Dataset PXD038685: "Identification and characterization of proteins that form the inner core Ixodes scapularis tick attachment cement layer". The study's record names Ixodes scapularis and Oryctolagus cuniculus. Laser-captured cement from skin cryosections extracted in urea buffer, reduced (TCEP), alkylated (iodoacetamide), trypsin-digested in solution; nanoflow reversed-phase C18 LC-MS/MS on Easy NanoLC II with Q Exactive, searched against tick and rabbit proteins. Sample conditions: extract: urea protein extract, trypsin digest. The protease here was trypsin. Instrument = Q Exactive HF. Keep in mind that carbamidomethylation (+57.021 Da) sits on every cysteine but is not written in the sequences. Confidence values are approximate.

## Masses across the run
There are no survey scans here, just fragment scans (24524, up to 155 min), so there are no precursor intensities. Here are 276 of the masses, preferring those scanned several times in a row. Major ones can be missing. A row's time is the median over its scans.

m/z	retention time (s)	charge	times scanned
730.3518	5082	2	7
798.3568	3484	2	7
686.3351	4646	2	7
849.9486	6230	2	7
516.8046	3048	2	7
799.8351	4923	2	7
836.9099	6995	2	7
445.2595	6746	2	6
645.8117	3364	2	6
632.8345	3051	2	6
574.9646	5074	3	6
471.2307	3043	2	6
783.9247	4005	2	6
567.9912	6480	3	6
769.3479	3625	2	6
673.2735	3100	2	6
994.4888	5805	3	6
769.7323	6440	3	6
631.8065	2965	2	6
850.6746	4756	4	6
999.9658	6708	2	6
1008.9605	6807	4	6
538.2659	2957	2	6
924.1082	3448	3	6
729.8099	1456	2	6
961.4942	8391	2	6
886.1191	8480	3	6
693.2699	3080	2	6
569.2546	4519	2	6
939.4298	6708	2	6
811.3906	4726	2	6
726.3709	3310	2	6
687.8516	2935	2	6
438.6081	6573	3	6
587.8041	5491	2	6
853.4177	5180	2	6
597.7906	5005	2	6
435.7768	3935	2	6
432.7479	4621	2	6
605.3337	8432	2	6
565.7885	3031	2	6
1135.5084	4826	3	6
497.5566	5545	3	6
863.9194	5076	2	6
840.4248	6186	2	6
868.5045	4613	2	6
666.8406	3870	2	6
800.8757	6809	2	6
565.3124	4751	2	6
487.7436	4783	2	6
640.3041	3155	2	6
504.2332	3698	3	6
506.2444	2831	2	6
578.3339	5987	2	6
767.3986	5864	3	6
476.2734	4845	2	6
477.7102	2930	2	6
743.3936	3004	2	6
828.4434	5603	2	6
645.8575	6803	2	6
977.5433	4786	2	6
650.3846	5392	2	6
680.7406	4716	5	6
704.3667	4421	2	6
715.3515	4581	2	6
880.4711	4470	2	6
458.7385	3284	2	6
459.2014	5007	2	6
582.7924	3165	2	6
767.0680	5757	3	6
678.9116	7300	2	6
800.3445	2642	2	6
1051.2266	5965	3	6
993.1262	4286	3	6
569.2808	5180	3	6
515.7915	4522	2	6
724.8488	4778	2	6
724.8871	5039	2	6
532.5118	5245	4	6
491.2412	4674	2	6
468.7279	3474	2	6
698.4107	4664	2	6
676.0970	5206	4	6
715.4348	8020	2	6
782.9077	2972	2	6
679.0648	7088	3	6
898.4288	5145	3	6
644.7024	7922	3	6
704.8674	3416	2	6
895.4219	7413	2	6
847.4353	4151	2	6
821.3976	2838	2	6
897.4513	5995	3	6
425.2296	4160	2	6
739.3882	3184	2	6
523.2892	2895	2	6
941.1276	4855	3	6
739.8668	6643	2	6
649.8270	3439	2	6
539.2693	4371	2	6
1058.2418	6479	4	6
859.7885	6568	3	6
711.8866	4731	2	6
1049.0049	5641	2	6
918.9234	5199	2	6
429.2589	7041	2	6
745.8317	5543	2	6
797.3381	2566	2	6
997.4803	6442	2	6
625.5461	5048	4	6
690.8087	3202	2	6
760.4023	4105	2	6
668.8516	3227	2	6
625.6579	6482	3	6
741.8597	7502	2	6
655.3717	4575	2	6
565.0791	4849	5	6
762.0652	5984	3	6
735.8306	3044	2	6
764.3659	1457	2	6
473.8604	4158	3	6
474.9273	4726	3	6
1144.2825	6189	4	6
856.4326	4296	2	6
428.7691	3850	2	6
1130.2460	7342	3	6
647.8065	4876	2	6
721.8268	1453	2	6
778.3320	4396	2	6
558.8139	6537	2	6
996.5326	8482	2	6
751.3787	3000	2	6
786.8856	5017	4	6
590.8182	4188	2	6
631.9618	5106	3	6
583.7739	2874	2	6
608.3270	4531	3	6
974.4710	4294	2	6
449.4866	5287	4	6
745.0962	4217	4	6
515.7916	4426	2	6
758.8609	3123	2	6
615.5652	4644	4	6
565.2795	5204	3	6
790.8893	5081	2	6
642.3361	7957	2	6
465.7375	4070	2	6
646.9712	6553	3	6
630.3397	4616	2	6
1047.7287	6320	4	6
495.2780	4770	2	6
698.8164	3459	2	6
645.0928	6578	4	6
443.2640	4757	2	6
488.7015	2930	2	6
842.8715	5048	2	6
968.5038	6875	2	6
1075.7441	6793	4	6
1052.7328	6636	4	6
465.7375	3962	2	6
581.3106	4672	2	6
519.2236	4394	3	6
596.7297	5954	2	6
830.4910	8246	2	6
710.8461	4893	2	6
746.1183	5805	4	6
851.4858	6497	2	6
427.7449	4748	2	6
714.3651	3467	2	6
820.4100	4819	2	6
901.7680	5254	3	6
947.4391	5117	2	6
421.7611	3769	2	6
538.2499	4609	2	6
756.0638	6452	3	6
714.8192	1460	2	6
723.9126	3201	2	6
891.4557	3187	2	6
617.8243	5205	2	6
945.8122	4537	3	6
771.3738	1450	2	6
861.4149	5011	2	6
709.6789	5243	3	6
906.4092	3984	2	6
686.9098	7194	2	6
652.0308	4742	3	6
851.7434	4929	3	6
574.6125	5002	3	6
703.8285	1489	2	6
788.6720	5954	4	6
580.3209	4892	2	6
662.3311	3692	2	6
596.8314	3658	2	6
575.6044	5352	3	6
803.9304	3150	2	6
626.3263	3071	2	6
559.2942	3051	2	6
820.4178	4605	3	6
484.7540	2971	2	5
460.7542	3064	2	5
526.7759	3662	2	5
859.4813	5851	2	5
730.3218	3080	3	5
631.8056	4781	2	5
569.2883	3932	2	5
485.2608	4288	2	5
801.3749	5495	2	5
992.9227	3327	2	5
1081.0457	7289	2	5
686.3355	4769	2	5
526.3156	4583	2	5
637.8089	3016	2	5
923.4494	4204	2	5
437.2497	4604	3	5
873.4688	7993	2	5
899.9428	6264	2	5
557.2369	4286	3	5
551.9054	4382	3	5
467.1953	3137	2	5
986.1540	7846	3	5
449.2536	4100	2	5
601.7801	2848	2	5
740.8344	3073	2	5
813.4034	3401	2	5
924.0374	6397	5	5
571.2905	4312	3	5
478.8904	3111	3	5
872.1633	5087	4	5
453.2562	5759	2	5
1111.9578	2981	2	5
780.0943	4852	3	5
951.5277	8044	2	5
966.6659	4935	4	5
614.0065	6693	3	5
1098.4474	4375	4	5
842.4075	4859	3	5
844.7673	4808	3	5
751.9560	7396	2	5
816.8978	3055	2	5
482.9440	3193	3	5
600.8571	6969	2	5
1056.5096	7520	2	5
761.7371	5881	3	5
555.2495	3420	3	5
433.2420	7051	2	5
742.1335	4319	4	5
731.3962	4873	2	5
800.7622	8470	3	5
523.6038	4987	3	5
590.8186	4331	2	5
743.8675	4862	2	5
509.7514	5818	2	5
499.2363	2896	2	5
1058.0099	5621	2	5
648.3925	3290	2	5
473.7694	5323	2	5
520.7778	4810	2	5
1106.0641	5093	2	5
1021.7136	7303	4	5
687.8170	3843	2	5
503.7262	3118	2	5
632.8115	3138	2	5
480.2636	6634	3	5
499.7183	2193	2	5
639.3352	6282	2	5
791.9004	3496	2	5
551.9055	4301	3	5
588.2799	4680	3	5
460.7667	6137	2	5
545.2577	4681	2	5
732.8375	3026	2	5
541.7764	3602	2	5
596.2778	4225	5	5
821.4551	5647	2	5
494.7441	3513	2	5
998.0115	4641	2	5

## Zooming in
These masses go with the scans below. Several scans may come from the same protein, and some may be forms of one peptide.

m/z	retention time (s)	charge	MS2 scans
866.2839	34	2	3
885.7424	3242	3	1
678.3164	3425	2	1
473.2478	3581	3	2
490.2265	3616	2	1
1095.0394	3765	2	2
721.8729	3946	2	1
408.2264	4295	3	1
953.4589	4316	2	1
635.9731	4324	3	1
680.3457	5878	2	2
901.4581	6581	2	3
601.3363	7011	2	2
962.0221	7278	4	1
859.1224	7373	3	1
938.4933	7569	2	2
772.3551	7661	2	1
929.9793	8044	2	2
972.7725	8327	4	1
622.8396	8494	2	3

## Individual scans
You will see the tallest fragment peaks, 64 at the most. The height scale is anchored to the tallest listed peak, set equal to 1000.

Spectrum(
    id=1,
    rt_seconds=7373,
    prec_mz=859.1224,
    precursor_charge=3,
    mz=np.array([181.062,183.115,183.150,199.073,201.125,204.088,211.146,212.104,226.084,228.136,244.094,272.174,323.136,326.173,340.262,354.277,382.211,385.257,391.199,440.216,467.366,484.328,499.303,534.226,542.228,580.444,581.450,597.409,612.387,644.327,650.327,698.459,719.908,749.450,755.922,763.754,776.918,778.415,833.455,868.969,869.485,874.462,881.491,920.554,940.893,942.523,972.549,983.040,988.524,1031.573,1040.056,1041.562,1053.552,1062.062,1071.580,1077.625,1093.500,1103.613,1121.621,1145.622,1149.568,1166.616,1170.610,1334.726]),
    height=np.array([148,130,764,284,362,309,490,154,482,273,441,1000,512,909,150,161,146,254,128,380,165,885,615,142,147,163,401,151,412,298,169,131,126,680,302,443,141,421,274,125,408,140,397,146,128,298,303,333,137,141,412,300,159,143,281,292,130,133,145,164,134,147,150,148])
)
Peak identities:
272.174  y2+ +PR
385.257  y3+ +I
499.303  y4+ +N
612.387  y5+ +L
749.450  y6+ +H
920.554  y7+ +K[+43.0058]
1334.726  y11+
776.918  y13++ +AF
833.455  y14++ +L
1166.616  y20++
244.094  b2+ +EN
1031.573  y8-H2O+
1103.613  y9-NH3+
881.491  y15-H2O++
226.084  b2-H2O+
323.136  b3-H2O+
326.173  int PLD
440.216  int NPLD
Plausible peptides:
- ENPLDNLNLAFDVAEK[+43.0058]HLNIPR (uncertain)
Protein: F-actin cross-linking protein (A0A4D5RZ81), if the peptide is right

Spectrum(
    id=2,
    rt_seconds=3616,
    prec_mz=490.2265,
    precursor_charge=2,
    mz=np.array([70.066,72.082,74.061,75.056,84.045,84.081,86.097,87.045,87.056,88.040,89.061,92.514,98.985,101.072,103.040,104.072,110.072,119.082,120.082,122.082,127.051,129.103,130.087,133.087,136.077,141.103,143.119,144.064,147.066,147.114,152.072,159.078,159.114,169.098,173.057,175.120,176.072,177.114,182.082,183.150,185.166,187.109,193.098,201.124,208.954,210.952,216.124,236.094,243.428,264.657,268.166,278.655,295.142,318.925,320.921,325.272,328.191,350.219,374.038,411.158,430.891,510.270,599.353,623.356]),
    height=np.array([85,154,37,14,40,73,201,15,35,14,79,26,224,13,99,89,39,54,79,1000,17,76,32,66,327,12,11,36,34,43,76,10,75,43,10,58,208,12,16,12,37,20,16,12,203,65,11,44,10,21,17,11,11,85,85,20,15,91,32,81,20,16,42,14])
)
Peak identities: none made
Plausible peptides: unknown

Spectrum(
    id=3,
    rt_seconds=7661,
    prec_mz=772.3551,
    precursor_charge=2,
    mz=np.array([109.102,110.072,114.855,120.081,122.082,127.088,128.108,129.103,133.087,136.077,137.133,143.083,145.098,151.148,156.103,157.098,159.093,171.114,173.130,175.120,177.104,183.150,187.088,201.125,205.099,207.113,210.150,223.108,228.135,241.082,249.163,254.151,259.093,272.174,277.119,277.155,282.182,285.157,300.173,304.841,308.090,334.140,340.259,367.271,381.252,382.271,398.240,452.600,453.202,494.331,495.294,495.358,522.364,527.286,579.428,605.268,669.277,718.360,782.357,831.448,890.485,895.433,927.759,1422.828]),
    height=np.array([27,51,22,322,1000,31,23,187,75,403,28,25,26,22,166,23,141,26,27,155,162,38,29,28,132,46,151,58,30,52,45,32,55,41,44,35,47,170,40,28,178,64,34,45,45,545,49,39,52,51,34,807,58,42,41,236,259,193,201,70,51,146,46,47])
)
Peak identities:
175.120  y1+ +R
453.202  y3+ +M[+15.9949]M
669.277  y5+ +SE
782.357  y6+ +L
895.433  y7+ +L
205.099  b2+ +GF
334.140  b3+ +E
718.360  y6-CH4SO+
831.448  y7-CH4SO+
187.088  b2-H2O+
177.104  a2+
120.081  F immonium
159.093  W immonium
Plausible peptides:
- GFEEWLLSEM[+15.9949]MR (uncertain)
- GFEEWLLSEMM[+15.9949]R (uncertain)
The doubt is over which residue is modified.
Protein: F-actin cross-linking protein (A0A4D5RZ81)

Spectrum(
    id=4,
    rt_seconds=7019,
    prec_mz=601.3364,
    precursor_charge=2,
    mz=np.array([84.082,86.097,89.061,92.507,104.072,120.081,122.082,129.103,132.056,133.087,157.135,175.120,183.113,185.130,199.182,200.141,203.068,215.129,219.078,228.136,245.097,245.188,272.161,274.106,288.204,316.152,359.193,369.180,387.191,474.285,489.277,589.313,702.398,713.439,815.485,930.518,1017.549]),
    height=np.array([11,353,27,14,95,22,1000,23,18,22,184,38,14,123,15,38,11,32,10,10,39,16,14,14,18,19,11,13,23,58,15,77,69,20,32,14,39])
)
Peak identities:
175.120  y1+ +R
288.204  y2+ +I
474.285  y3+ +W
589.313  y4+ +D
702.398  y5+ +L
815.485  y6+ +L
930.518  y7+ +D
1017.549  y8+ +S
185.130  b2+ +LA
272.161  b3+ +S
387.191  b4+ +D
369.180  b4-H2O+
157.135  a2+
359.193  a4+
203.068  int SD
274.106  int ASD
316.152  int SDL
86.097  L/I immonium
Plausible peptides:
- LASDLLDWIR (secure)
Protein: F-actin cross-linking protein (A0A4D5RZ81)

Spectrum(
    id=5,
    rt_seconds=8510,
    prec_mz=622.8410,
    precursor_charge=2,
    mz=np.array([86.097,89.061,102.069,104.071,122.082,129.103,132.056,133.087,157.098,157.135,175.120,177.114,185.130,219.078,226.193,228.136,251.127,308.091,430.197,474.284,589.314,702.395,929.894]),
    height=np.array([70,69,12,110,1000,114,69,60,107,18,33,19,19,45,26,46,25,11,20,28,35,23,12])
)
Against scan 4, this peptide measures about 43.01 Da heavier. Shared peaks include that scan's y1+, y3+, y4+ and y5+. Moved by the same mass: scan 4's b2+ to 228.136, b4+ to 430.197.
Peak identities:
175.120  y1+ +R
474.284  y3+ +WI
589.314  y4+ +D
702.395  y5+ +L
157.098  b1+ +[+43.0058]-L
228.136  b2+ +A
430.197  b4+ +SD
129.103  a1+
86.097  L/I immonium
Plausible peptides:
- [+43.0058]-LASDLLDWIR (probable)
Protein: F-actin cross-linking protein (A0A4D5RZ81)

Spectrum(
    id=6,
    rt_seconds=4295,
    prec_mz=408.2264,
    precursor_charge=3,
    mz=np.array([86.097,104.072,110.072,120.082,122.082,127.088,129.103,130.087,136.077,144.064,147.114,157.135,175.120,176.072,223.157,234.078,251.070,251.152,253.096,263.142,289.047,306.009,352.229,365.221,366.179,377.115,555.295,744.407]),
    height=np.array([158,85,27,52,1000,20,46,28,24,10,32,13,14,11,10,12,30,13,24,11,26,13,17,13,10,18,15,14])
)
Peak identities:
147.114  y1+ +K
365.221  y3+ +FA
744.407  y6+ +HLE
555.295  y9++ +DHL
366.179  b3+ +IDH
129.103  y1-H2O+
130.087  y1-NH3+
86.097  L/I immonium
110.072  H immonium
120.082  F immonium
Plausible peptides:
- IDHLHLEFAK (secure)
Protein: F-actin cross-linking protein (A0A4D5RZ81)

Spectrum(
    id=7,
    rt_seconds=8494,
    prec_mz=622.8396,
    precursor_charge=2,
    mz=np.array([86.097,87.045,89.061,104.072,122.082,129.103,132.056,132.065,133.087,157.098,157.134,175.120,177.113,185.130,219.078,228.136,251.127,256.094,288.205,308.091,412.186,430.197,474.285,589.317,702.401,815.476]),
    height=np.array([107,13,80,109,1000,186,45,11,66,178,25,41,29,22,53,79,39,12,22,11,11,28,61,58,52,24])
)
The same precursor as scan 5 and at about the same time. Recurring here: scan 5's b1+, b2+, b4+, y1+, y3+, y4+ and y5+.
Peak identities:
175.120  y1+ +R
288.205  y2+ +I
474.285  y3+ +W
589.317  y4+ +D
702.401  y5+ +L
815.476  y6+ +L
157.098  b1+ +[+43.0058]-L
228.136  b2+ +A
430.197  b4+ +SD
412.186  b4-H2O+
129.103  a1+
86.097  L/I immonium
Plausible peptides:
- [+43.0058]-LASDLLDWIR (probable)
Protein: F-actin cross-linking protein (A0A4D5RZ81)

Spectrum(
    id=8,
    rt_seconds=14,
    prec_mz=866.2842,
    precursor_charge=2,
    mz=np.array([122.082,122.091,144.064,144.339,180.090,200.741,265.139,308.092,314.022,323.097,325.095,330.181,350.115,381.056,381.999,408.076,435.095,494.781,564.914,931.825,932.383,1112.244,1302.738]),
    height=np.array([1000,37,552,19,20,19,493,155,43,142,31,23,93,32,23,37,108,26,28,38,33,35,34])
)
Peak identities: none made
Plausible peptides: none found

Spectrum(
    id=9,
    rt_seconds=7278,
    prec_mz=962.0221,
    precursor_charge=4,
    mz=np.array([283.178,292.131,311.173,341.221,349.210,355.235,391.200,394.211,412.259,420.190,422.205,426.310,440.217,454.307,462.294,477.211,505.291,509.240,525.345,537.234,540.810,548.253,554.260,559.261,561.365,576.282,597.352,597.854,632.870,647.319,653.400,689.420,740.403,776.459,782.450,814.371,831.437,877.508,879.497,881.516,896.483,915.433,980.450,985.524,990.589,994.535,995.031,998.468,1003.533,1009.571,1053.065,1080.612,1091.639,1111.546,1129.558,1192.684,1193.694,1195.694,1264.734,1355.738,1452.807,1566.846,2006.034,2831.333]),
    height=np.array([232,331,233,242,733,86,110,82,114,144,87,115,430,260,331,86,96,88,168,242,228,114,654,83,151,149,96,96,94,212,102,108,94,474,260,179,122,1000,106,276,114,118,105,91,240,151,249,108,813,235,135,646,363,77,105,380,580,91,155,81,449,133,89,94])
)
Peak identities:
349.210  y3+ +TTK
462.294  y4+ +I
561.365  y5+ +V
689.420  y6+ +Q
776.459  y7+ +S
877.508  y8+ +T
990.589  y9+ +L
1091.639  y10+ +T
1192.684  y11+ +T
1355.738  y12+ +Y
1452.807  y13+ +P
1566.846  y14+ +N
1003.533  y19++
1053.065  y20++ +V
341.221  b4+
454.307  b5+ +L
525.345  b6+ +A
653.400  b7+ +Q
782.450  b8+ +E
881.516  b9+ +V
1009.571  b10+ +Q
1080.612  b11+ +A
1193.694  b12+ +I
1264.734  b13+ +A
994.535  y19-H2O++
426.310  a5+
292.131  int QY
311.173  int VPGG
391.200  int YQV
412.259  int VQAI
420.190  int QYQ
440.217  int VENP
477.211  int GQYQ
554.260  int PGGVEN
995.031  y19-H2O++ 13C
Plausible peptides:
- AIVGLAQEVQAIAGQYQVPGGVENPYTTLTSQVITTK (secure)
Protein: F-actin cross-linking protein (A0A4D5RZ81)

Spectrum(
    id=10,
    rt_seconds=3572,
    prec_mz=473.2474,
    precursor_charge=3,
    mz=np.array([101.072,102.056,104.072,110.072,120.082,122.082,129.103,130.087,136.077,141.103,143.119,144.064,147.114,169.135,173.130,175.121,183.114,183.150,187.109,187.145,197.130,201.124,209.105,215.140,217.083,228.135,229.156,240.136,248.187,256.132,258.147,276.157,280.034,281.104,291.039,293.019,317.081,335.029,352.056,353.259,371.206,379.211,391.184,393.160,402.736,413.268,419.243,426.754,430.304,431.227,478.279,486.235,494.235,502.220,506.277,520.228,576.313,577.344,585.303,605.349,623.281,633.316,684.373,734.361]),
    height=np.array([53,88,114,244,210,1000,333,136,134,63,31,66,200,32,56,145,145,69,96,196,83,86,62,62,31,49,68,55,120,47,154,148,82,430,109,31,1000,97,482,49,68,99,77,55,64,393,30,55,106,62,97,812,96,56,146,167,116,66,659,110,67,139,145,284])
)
Peak identities:
147.114  y1+ +K
276.157  y2+ +E
520.228  y4+ +DE
633.316  y5+ +L
187.109  b2+ +VS
129.103  y1-H2O+
130.087  y1-NH3+
258.147  y2-H2O+
502.220  y4-H2O+
102.056  E immonium
Plausible peptides:
- VSRLEAELDEEK (probable)
Protein: Cingulin (CGN, B7NZD9, Oryctolagus cuniculus)

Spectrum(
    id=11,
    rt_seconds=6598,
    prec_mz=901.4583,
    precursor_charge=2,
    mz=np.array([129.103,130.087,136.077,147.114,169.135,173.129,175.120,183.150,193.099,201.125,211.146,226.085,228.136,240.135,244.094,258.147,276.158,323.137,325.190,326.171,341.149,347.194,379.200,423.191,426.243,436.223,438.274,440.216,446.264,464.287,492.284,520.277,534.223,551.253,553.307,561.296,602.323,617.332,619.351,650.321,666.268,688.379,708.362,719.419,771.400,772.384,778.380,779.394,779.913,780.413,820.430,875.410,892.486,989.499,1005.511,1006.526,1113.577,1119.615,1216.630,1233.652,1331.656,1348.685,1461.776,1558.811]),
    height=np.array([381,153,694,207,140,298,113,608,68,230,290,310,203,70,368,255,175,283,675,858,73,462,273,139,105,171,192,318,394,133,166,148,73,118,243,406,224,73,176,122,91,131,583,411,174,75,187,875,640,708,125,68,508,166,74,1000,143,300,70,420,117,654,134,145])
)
Peak identities:
147.114  y1+ +K
276.158  y2+ +E
347.194  y3+ +A
446.264  y4+ +V
561.296  y5+ +D
708.362  y6+ +F
779.394  y7+ +A
892.486  y8+ +L
1006.526  y9+ +N
1119.615  y10+ +L
1233.652  y11+ +N
617.332  y11++
1348.685  y12+ +D
1461.776  y13+ +L
1558.811  y14+ +P
779.913  y14++
244.094  b2+ +EN
341.149  b3+ +P
129.103  y1-H2O+
130.087  y1-NH3+
258.147  y2-H2O+
989.499  y9-NH3+
1216.630  y11-NH3+
1331.656  y12-NH3+
771.400  y14-NH3++
226.085  b2-H2O+
323.137  b3-H2O+
436.223  b4-H2O+
551.253  b5-H2O+
778.380  b7-H2O+
1005.511  b9-H2O+
183.150  int PL-CO
211.146  int PL
228.136  int NL
325.190  int NPL
326.171  int PLD
440.216  int NPLD
780.413  y14++ 13C
Plausible peptides:
- ENPLDNLNLAFDVAEK (secure)
Protein: F-actin cross-linking protein (A0A4D5RZ81)

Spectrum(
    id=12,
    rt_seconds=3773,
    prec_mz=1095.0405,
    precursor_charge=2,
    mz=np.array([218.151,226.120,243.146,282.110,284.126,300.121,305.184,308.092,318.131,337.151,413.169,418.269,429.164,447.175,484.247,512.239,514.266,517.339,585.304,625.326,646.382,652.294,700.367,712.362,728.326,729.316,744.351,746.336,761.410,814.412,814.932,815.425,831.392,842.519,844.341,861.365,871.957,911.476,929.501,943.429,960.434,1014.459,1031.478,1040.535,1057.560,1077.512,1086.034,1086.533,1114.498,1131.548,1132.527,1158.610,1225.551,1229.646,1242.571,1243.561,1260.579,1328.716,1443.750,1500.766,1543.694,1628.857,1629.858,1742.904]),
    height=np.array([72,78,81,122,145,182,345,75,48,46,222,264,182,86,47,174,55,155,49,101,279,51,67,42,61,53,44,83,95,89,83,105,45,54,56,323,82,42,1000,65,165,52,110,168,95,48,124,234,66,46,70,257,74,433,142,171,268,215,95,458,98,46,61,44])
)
Peak identities:
218.151  y2+ +AK
305.184  y3+ +S
418.269  y4+ +I
517.339  y5+ +V
646.382  y6+ +E
761.410  y7+ +D
929.501  y9+ +PA
1057.560  y10+ +Q
1158.610  y11+ +T
1229.646  y12+ +A
1328.716  y13+ +V
1443.750  y14+ +D
1500.766  y15+ +G
1628.857  y16+ +K
814.932  y16++
1742.904  y17+ +N
871.957  y17++
318.131  b3+ +[+42.0106]-SST
447.175  b4+ +E
746.336  b7+ +NKG
861.365  b8+ +D
960.434  b9+ +V
1031.478  b10+ +A
1132.527  b11+ +T
1260.579  b12+ +Q
1543.694  b15+ +PAD
815.425  y8-NH3+
1040.535  y10-NH3+
300.121  b3-H2O+
429.164  b4-H2O+
728.326  b7-H2O+
729.316  b7-NH3+
844.341  b8-NH3+
1242.571  b12-H2O+
1243.561  b12-NH3+
1086.034  prec-H2O++
1086.533  prec-NH3++
226.120  int QP
243.146  int NK
284.126  int PAD
413.169  int PADE
512.239  int PADEV
625.326  int PADEVI
1629.858  y16+ 13C
Plausible peptides:
- [+42.0106]-SSTENKGDVATQPADEVISAK (secure)
Protein: Putative regulatory subunit of protein phosphatase 1 ppz1p and subunit of ppcdc (A0A4D5RS96)

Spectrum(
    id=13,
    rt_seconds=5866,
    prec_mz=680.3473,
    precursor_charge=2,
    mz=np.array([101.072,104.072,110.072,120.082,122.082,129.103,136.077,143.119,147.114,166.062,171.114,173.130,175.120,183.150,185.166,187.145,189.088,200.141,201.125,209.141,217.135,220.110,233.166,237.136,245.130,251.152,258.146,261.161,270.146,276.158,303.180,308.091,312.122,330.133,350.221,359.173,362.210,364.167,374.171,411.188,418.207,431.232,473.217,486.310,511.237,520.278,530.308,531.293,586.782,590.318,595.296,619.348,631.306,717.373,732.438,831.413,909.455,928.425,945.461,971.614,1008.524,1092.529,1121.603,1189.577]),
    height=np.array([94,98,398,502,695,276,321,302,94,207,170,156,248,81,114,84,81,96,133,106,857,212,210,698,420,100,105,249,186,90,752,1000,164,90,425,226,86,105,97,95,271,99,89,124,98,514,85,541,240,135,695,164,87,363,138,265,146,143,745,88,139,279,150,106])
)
Peak identities:
175.120  y1+ +R
303.180  y3+ +GA
418.207  y4+ +D
531.293  y5+ +L
717.373  y6+ +W
831.413  y7+ +N
945.461  y8+ +N
1092.529  y9+ +F
1189.577  y10+ +P
595.296  y10++
171.114  b2+ +VA
928.425  y8-NH3+
586.782  y10-NH3++
143.119  a2+
359.173  int PFN
473.217  int PFNN
120.082  F immonium
Plausible peptides:
- VAPFNNWLDGAR (secure)
Protein: F-actin cross-linking protein (A0A4D5RZ81)

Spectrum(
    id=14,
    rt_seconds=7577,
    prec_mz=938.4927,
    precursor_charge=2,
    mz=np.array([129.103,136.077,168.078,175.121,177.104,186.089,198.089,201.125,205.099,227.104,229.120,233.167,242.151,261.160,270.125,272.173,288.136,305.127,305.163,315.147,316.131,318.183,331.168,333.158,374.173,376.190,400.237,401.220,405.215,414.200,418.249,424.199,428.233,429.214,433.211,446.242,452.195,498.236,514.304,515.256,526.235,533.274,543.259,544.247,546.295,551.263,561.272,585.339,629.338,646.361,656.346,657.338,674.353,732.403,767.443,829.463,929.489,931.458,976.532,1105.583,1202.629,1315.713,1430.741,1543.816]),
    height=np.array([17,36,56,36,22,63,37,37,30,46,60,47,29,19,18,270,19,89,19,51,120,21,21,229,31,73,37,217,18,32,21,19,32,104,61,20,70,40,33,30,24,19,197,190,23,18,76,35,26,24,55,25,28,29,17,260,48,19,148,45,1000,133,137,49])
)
Peak identities:
175.121  y1+ +R
272.173  y2+ +P
401.220  y3+ +E
514.304  y4+ +L
585.339  y5+ +A
732.403  y6+ +F
829.463  y7+ +P
976.532  y8+ +F
1105.583  y9+ +E
1202.629  y10+ +P
1315.713  y11+ +L
1430.741  y12+ +D
1543.816  y13+ +I
186.089  b2+ +QG
333.158  b3+ +F
446.242  b4+ +I
561.272  b5+ +D
674.353  b6+ +L
168.078  b2-H2O+
315.147  b3-H2O+
316.131  b3-NH3+
428.233  b4-H2O+
429.214  b4-NH3+
543.259  b5-H2O+
544.247  b5-NH3+
656.346  b6-H2O+
305.163  a3+
418.249  a4+
533.274  a5+
646.361  a6+
929.489  prec-H2O++
177.104  int GF-CO
201.125  int ID-CO
205.099  int GF
227.104  int PE
229.120  int ID
233.167  int FI-CO
261.160  int FI
318.183  int GFI
374.173  int PEF
376.190  int FID
433.211  int GFID
Plausible peptides:
- QGFIDLPEFPFALEPR (secure)
Protein: Putative cysteine s-methyltransferase 3 (A0A4D5RK31)

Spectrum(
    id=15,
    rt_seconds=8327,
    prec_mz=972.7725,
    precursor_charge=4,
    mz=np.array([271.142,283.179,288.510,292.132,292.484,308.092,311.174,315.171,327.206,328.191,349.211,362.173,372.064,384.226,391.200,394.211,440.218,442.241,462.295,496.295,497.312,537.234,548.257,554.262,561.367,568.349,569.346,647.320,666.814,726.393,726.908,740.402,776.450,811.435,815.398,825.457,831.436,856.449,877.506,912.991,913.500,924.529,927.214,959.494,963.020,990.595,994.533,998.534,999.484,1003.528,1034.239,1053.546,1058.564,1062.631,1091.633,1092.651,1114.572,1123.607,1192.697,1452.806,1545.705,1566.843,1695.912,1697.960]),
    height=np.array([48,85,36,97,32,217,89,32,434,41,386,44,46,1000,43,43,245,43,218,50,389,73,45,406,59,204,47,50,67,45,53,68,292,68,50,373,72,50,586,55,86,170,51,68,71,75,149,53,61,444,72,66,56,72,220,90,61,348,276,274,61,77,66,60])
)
Relative to scan 9, this peptide measures about 43.00 Da heavier. The peaks in common include that scan's y7+, y8+, y9+, y10+, y11+, y13+, y14+ and y19++. Moved by the same mass: scan 9's b4+ to 384.226, b5+ to 497.312, b6+ to 568.349, b8+ to 825.457, b9+ to 924.529.
Peak identities:
349.211  y3+ +TTK
462.295  y4+ +I
561.367  y5+ +V
776.450  y7+ +SQ
877.506  y8+ +T
990.595  y9+ +L
1091.633  y10+ +T
1192.697  y11+ +T
1452.806  y13+ +PY
726.908  y13++
1566.843  y14+ +N
1695.912  y15+ +E
1003.528  y19++
327.206  b3+ +[+43.0058]-AIV
384.226  b4+ +G
497.312  b5+ +L
568.349  b6+ +A
825.457  b8+ +QE
924.529  b9+ +V
1123.607  b11+ +QA
994.533  y19-H2O++
292.132  int QY
311.174  int VPGG
315.171  int SQV
362.173  int PYT
391.200  int YQV
440.218  int VENP
554.262  int PGGVEN
Plausible peptides:
- [+43.0058]-AIVGLAQEVQAIAGQYQVPGGVENPYTTLTSQVITTK (probable)
Protein: F-actin cross-linking protein (A0A4D5RZ81)

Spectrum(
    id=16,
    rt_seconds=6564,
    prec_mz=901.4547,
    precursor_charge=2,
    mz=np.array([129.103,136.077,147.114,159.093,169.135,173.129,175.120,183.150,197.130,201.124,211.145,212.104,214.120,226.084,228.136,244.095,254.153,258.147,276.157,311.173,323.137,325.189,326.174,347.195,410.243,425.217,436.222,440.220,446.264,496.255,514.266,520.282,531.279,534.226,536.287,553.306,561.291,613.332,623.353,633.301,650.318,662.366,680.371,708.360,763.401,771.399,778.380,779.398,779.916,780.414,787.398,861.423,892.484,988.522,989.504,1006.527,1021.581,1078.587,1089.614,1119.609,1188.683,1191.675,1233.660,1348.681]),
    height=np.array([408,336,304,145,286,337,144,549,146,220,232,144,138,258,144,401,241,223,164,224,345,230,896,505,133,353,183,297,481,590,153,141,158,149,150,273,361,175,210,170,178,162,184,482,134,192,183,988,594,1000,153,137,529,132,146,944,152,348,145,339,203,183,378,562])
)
The same precursor as scan 11. Recurring here: scan 11's y6+, y7+, y8+, y9+, y10+, y11+, y12+ and y14++.
Peak identities:
147.114  y1+ +K
276.157  y2+ +E
347.195  y3+ +A
446.264  y4+ +V
561.291  y5+ +D
708.360  y6+ +F
779.398  y7+ +A
892.484  y8+ +L
1006.527  y9+ +N
1119.609  y10+ +L
1233.660  y11+ +N
1348.681  y12+ +D
779.916  y14++ +PL
244.095  b2+ +EN
129.103  y1-H2O+
258.147  y2-H2O+
988.522  y9-H2O+
989.504  y9-NH3+
771.399  y14-NH3++
226.084  b2-H2O+
323.137  b3-H2O+
436.222  b4-H2O+
778.380  b7-H2O+
183.150  int PL-CO
211.145  int PL
212.104  int NP
228.136  int NL
325.189  int NPL
326.174  int PLD
440.220  int NPLD
553.306  int PLDNL
780.414  y14++ 13C
Plausible peptides:
- ENPLDNLNLAFDVAEK (secure)
Protein: F-actin cross-linking protein (A0A4D5RZ81)

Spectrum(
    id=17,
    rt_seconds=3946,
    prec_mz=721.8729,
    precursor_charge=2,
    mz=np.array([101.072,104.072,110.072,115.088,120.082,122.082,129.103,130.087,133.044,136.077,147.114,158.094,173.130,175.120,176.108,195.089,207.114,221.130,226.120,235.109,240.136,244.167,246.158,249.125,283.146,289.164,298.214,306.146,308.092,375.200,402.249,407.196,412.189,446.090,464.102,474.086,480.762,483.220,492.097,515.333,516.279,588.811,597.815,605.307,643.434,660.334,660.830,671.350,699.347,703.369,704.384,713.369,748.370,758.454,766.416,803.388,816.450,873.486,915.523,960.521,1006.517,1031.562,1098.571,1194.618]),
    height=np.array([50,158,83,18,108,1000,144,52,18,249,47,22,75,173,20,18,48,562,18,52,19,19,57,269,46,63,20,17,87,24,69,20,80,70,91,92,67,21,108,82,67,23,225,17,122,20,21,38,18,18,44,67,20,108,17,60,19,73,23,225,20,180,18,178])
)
Peak identities:
175.120  y1+ +R
289.164  y2+ +N
402.249  y3+ +I
515.333  y4+ +L
643.434  y5+ +K
758.454  y6+ +D
873.486  y7+ +D
960.521  y8+ +S
480.762  y8++
1031.562  y9+ +A
516.279  y9++
1194.618  y10+ +Y
597.815  y10++
671.350  y11++ +F
249.125  b2+ +TF
412.189  b3+ +Y
158.094  y1-NH3+
588.811  y10-H2O++
221.130  a2+
207.114  int YA-CO
235.109  int YA
120.082  F immonium
136.077  Y immonium
Plausible peptides:
- TFYASDDKLINR (secure)
Protein: Putative cysteine s-methyltransferase 3 (A0A4D5RK31)

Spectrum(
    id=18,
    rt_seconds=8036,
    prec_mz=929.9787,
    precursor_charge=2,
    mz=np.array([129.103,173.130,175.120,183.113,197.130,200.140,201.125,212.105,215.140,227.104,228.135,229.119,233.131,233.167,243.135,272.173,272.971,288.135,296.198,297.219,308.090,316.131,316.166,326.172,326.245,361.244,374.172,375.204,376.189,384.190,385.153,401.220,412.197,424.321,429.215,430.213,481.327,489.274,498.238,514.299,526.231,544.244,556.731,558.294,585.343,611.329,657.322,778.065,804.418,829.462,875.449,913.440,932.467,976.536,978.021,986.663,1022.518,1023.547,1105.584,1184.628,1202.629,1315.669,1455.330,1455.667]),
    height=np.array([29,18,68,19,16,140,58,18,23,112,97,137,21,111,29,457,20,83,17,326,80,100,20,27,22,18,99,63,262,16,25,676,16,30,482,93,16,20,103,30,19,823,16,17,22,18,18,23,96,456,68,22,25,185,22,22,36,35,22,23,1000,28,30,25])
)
Against scan 14, this peptide measures about 17.03 Da lighter. Shared peaks include scan 14's y2+, y3+, y4+, y5+, y7+, y8+, y9+ and y10+. Shifted by that mass: scan 14's b3+ to 316.131, b4+ to 429.215, b5+ to 544.244, b6+ to 657.322.
Peak identities:
175.120  y1+ +R
272.173  y2+ +P
401.220  y3+ +E
514.299  y4+ +L
585.343  y5+ +A
829.462  y7+ +PF
976.536  y8+ +F
1105.584  y9+ +E
1202.629  y10+ +P
316.131  b3+ +[-17.0265]-QGF
429.215  b4+ +I
544.244  b5+ +D
657.322  b6+ +L
384.190  y3-NH3+
1184.628  y10-H2O+
526.231  b5-H2O+
288.135  a3+
201.125  int ID-CO
215.140  int LE-CO
227.104  int PE
229.119  int ID
243.135  int LE
316.166  int PFA
326.172  int DLP
374.172  int PEF
376.189  int FID
489.274  int FIDL
558.294  int PFALE
Plausible peptides:
- [-17.0265]-QGFIDLPEFPFALEPR (secure)
Protein: Putative cysteine s-methyltransferase 3 (A0A4D5RK31)

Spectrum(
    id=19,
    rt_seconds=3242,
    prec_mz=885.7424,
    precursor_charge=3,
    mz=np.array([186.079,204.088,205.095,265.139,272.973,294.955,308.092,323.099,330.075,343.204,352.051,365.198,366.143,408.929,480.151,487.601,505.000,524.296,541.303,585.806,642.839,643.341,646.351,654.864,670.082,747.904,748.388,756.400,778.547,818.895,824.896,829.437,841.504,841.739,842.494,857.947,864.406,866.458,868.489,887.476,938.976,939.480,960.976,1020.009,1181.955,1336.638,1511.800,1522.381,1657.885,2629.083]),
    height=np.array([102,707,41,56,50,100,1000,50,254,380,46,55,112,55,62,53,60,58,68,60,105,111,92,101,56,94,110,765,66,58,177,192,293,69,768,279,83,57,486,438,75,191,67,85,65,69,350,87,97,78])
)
Peak identities: none made
Plausible peptides: unassigned

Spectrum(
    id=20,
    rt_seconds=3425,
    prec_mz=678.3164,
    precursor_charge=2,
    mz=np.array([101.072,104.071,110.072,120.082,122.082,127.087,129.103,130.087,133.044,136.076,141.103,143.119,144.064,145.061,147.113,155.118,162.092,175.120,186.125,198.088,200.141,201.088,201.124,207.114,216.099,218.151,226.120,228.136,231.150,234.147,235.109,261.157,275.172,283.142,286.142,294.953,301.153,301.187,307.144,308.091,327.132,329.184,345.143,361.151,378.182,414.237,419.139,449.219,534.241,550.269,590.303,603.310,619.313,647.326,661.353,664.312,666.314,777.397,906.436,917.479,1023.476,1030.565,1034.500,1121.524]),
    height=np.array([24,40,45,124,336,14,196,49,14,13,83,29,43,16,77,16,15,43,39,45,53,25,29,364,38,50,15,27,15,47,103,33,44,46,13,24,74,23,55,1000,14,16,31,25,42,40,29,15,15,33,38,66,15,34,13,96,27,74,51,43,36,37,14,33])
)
Peak identities:
147.113  y1+ +K
307.144  y2+ +C
378.182  y3+ +A
449.219  y4+ +A
550.269  y5+ +T
664.312  y6+ +N
777.397  y7+ +I
906.436  y8+ +E
1034.500  y10+ +GA
1121.524  y11+ +S
235.109  b2+ +SF
129.103  y1-H2O+
130.087  y1-NH3+
361.151  b4-H2O+
207.114  a2+
198.088  int SGA-H2O
216.099  int SGA
329.184  int INT
345.143  int SGAE
120.082  F immonium
133.044  C(cam) immonium
Plausible peptides:
- SFSGAEINTAACK (probable)
Protein: Putative cysteine s-methyltransferase 3 (A0A4D5RK31)

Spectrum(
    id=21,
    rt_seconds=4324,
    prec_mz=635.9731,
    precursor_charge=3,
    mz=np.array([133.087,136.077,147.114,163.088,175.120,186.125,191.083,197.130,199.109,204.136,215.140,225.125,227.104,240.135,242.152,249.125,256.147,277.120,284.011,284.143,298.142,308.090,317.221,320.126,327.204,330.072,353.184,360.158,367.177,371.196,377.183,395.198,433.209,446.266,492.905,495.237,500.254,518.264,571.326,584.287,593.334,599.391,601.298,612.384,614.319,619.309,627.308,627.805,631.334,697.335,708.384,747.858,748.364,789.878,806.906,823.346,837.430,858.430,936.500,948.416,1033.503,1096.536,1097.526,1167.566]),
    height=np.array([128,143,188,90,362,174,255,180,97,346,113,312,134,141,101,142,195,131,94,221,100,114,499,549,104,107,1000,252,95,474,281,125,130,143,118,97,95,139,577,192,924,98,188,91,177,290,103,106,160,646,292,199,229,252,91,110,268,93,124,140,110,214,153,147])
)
Peak identities:
175.120  y1+ +R
571.326  y5+
708.384  y6+ +H
837.430  y7+ +E
936.500  y8+ +V
1096.536  y9+ +C
1167.566  y10+ +A
584.287  y10++
697.335  y12++ +PE
747.858  y13++ +T
495.237  b5-H2O+
298.142  int PEA
748.364  y13++ 13C
Plausible peptides:
- AGPWTPEACVEHPEAVR (secure)
Protein: Putative cysteine s-methyltransferase 3 (A0A4D5RK31)

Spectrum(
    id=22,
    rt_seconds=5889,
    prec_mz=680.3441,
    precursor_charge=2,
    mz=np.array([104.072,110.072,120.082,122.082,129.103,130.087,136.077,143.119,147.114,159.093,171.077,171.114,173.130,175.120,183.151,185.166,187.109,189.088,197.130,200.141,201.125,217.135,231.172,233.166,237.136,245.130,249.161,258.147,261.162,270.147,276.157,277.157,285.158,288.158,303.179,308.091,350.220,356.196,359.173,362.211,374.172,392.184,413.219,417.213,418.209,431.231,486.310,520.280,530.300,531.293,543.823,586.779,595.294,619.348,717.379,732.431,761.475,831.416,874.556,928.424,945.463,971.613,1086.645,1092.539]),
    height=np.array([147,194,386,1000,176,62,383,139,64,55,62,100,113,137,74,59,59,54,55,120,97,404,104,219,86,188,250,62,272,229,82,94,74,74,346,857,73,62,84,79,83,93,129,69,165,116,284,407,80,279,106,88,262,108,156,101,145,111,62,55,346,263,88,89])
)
The same precursor as scan 13 and at about the same time. Shared peaks include that scan's y3+, y4+, y5+, y6+, y7+, y8+, y9+ and y10++.
Peak identities:
175.120  y1+ +R
303.179  y3+ +GA
418.209  y4+ +D
531.293  y5+ +L
717.379  y6+ +W
831.416  y7+ +N
945.463  y8+ +N
1092.539  y9+ +F
595.294  y10++ +P
171.114  b2+ +VA
928.424  y8-NH3+
586.779  y10-NH3++
143.119  a2+
359.173  int PFN
120.082  F immonium
159.093  W immonium
Plausible peptides:
- VAPFNNWLDGAR (probable)
Protein: F-actin cross-linking protein (A0A4D5RZ81)

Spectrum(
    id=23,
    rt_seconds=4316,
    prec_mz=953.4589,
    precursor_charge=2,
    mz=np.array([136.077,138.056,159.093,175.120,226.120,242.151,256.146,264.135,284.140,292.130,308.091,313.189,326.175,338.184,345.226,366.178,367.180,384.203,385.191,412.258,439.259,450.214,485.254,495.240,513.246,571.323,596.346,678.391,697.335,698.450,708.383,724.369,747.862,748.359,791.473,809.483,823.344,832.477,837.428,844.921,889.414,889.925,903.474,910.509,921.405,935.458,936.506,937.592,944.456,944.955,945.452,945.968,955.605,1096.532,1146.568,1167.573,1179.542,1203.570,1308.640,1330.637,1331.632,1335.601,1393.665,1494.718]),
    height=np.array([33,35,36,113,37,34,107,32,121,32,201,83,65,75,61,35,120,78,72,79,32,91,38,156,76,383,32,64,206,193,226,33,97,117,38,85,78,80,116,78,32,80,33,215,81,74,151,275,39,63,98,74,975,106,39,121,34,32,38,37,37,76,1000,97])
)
Same neutral mass as scan 21, in a different charge state and at about the same time. Recurring here: scan 21's y5+, y6+, y7+, y8+, y9+, y10+, y12++ and y13++.
Peak identities:
175.120  y1+ +R
345.226  y3+ +AV
571.323  y5+ +PE
708.383  y6+ +H
837.428  y7+ +E
936.506  y8+ +V
1096.532  y9+ +C
1167.573  y10+ +A
1393.665  y12+ +PE
697.335  y12++
1494.718  y13+ +T
747.862  y13++
889.414  y15++ +PW
226.120  b3+ +AGP
513.246  b5+ +WT
1335.601  b12+
495.240  b5-H2O+
485.254  a5+
944.456  prec-H2O++
944.955  prec-NH3++
256.146  int PW-CO
284.140  int PW
366.178  int VEH
367.180  int PWT-H2O
385.191  int PWT
159.093  W immonium
748.359  y13++ 13C
945.452  prec-NH3++ 13C
Plausible peptides:
- AGPWTPEACVEHPEAVR (secure)
Protein: Putative cysteine s-methyltransferase 3 (A0A4D5RK31)

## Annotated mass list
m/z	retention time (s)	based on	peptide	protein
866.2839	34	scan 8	unlabelled	-
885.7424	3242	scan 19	unlabelled	-
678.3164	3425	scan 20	SFSGAEINTAACK	Putative cysteine s-methyltransferase 3 (A0A4D5RK31)
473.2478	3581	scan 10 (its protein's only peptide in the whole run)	VSRLEAELDEEK	CGN (rests on one peptide)
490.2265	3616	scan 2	unlabelled	-
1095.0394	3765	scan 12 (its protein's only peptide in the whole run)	[+42.0106]-SSTENKGDVATQPADEVISAK	Putative regulatory subunit of protein phosphatase 1 ppz1p and subunit of ppcdc (A0A4D5RS96) (rests on one peptide)
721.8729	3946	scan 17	TFYASDDKLINR	Putative cysteine s-methyltransferase 3 (A0A4D5RK31)
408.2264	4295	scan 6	IDHLHLEFAK	F-actin cross-linking protein (A0A4D5RZ81)
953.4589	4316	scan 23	AGPWTPEACVEHPEAVR	Putative cysteine s-methyltransferase 3 (A0A4D5RK31)
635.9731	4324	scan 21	AGPWTPEACVEHPEAVR	Putative cysteine s-methyltransferase 3 (A0A4D5RK31)
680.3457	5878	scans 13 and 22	VAPFNNWLDGAR	F-actin cross-linking protein (A0A4D5RZ81)
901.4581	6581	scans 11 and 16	ENPLDNLNLAFDVAEK	F-actin cross-linking protein (A0A4D5RZ81)
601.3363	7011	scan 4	LASDLLDWIR	F-actin cross-linking protein (A0A4D5RZ81)
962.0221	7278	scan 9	AIVGLAQEVQAIAGQYQVPGGVENPYTTLTSQVITTK	F-actin cross-linking protein (A0A4D5RZ81)
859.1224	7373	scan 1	ENPLDNLNLAFDVAEK[+43.0058]HLNIPR (only a guess)	F-actin cross-linking protein (A0A4D5RZ81), if the peptide is right
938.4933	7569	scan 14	QGFIDLPEFPFALEPR	Putative cysteine s-methyltransferase 3 (A0A4D5RK31)
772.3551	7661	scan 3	GFEEWLLSEM[+15.9949]MR (site uncertain)	F-actin cross-linking protein (A0A4D5RZ81)
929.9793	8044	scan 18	[-17.0265]-QGFIDLPEFPFALEPR	Putative cysteine s-methyltransferase 3 (A0A4D5RK31)
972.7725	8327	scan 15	[+43.0058]-AIVGLAQEVQAIAGQYQVPGGVENPYTTLTSQVITTK	F-actin cross-linking protein (A0A4D5RZ81)
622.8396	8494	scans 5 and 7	[+43.0058]-LASDLLDWIR	F-actin cross-linking protein (A0A4D5RZ81)

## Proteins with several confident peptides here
- Scans 3, 4, 5, 6, 7, 9, 11, 13, 15, 16 and 22: 6 peptides of F-actin cross-linking protein (A0A4D5RZ81). These scans cover residues 198-213, 281-290, 376-387, 506-515, 517-528 and 566-602 of its 891 residues. Scan 1 may belong here too.
- Scans 14, 17, 18, 20, 21 and 23: 4 peptides of Putative cysteine s-methyltransferase 3 (A0A4D5RK31). These scans cover residues 33-49, 67-78, 85-97 and 251-266 of its 396 residues.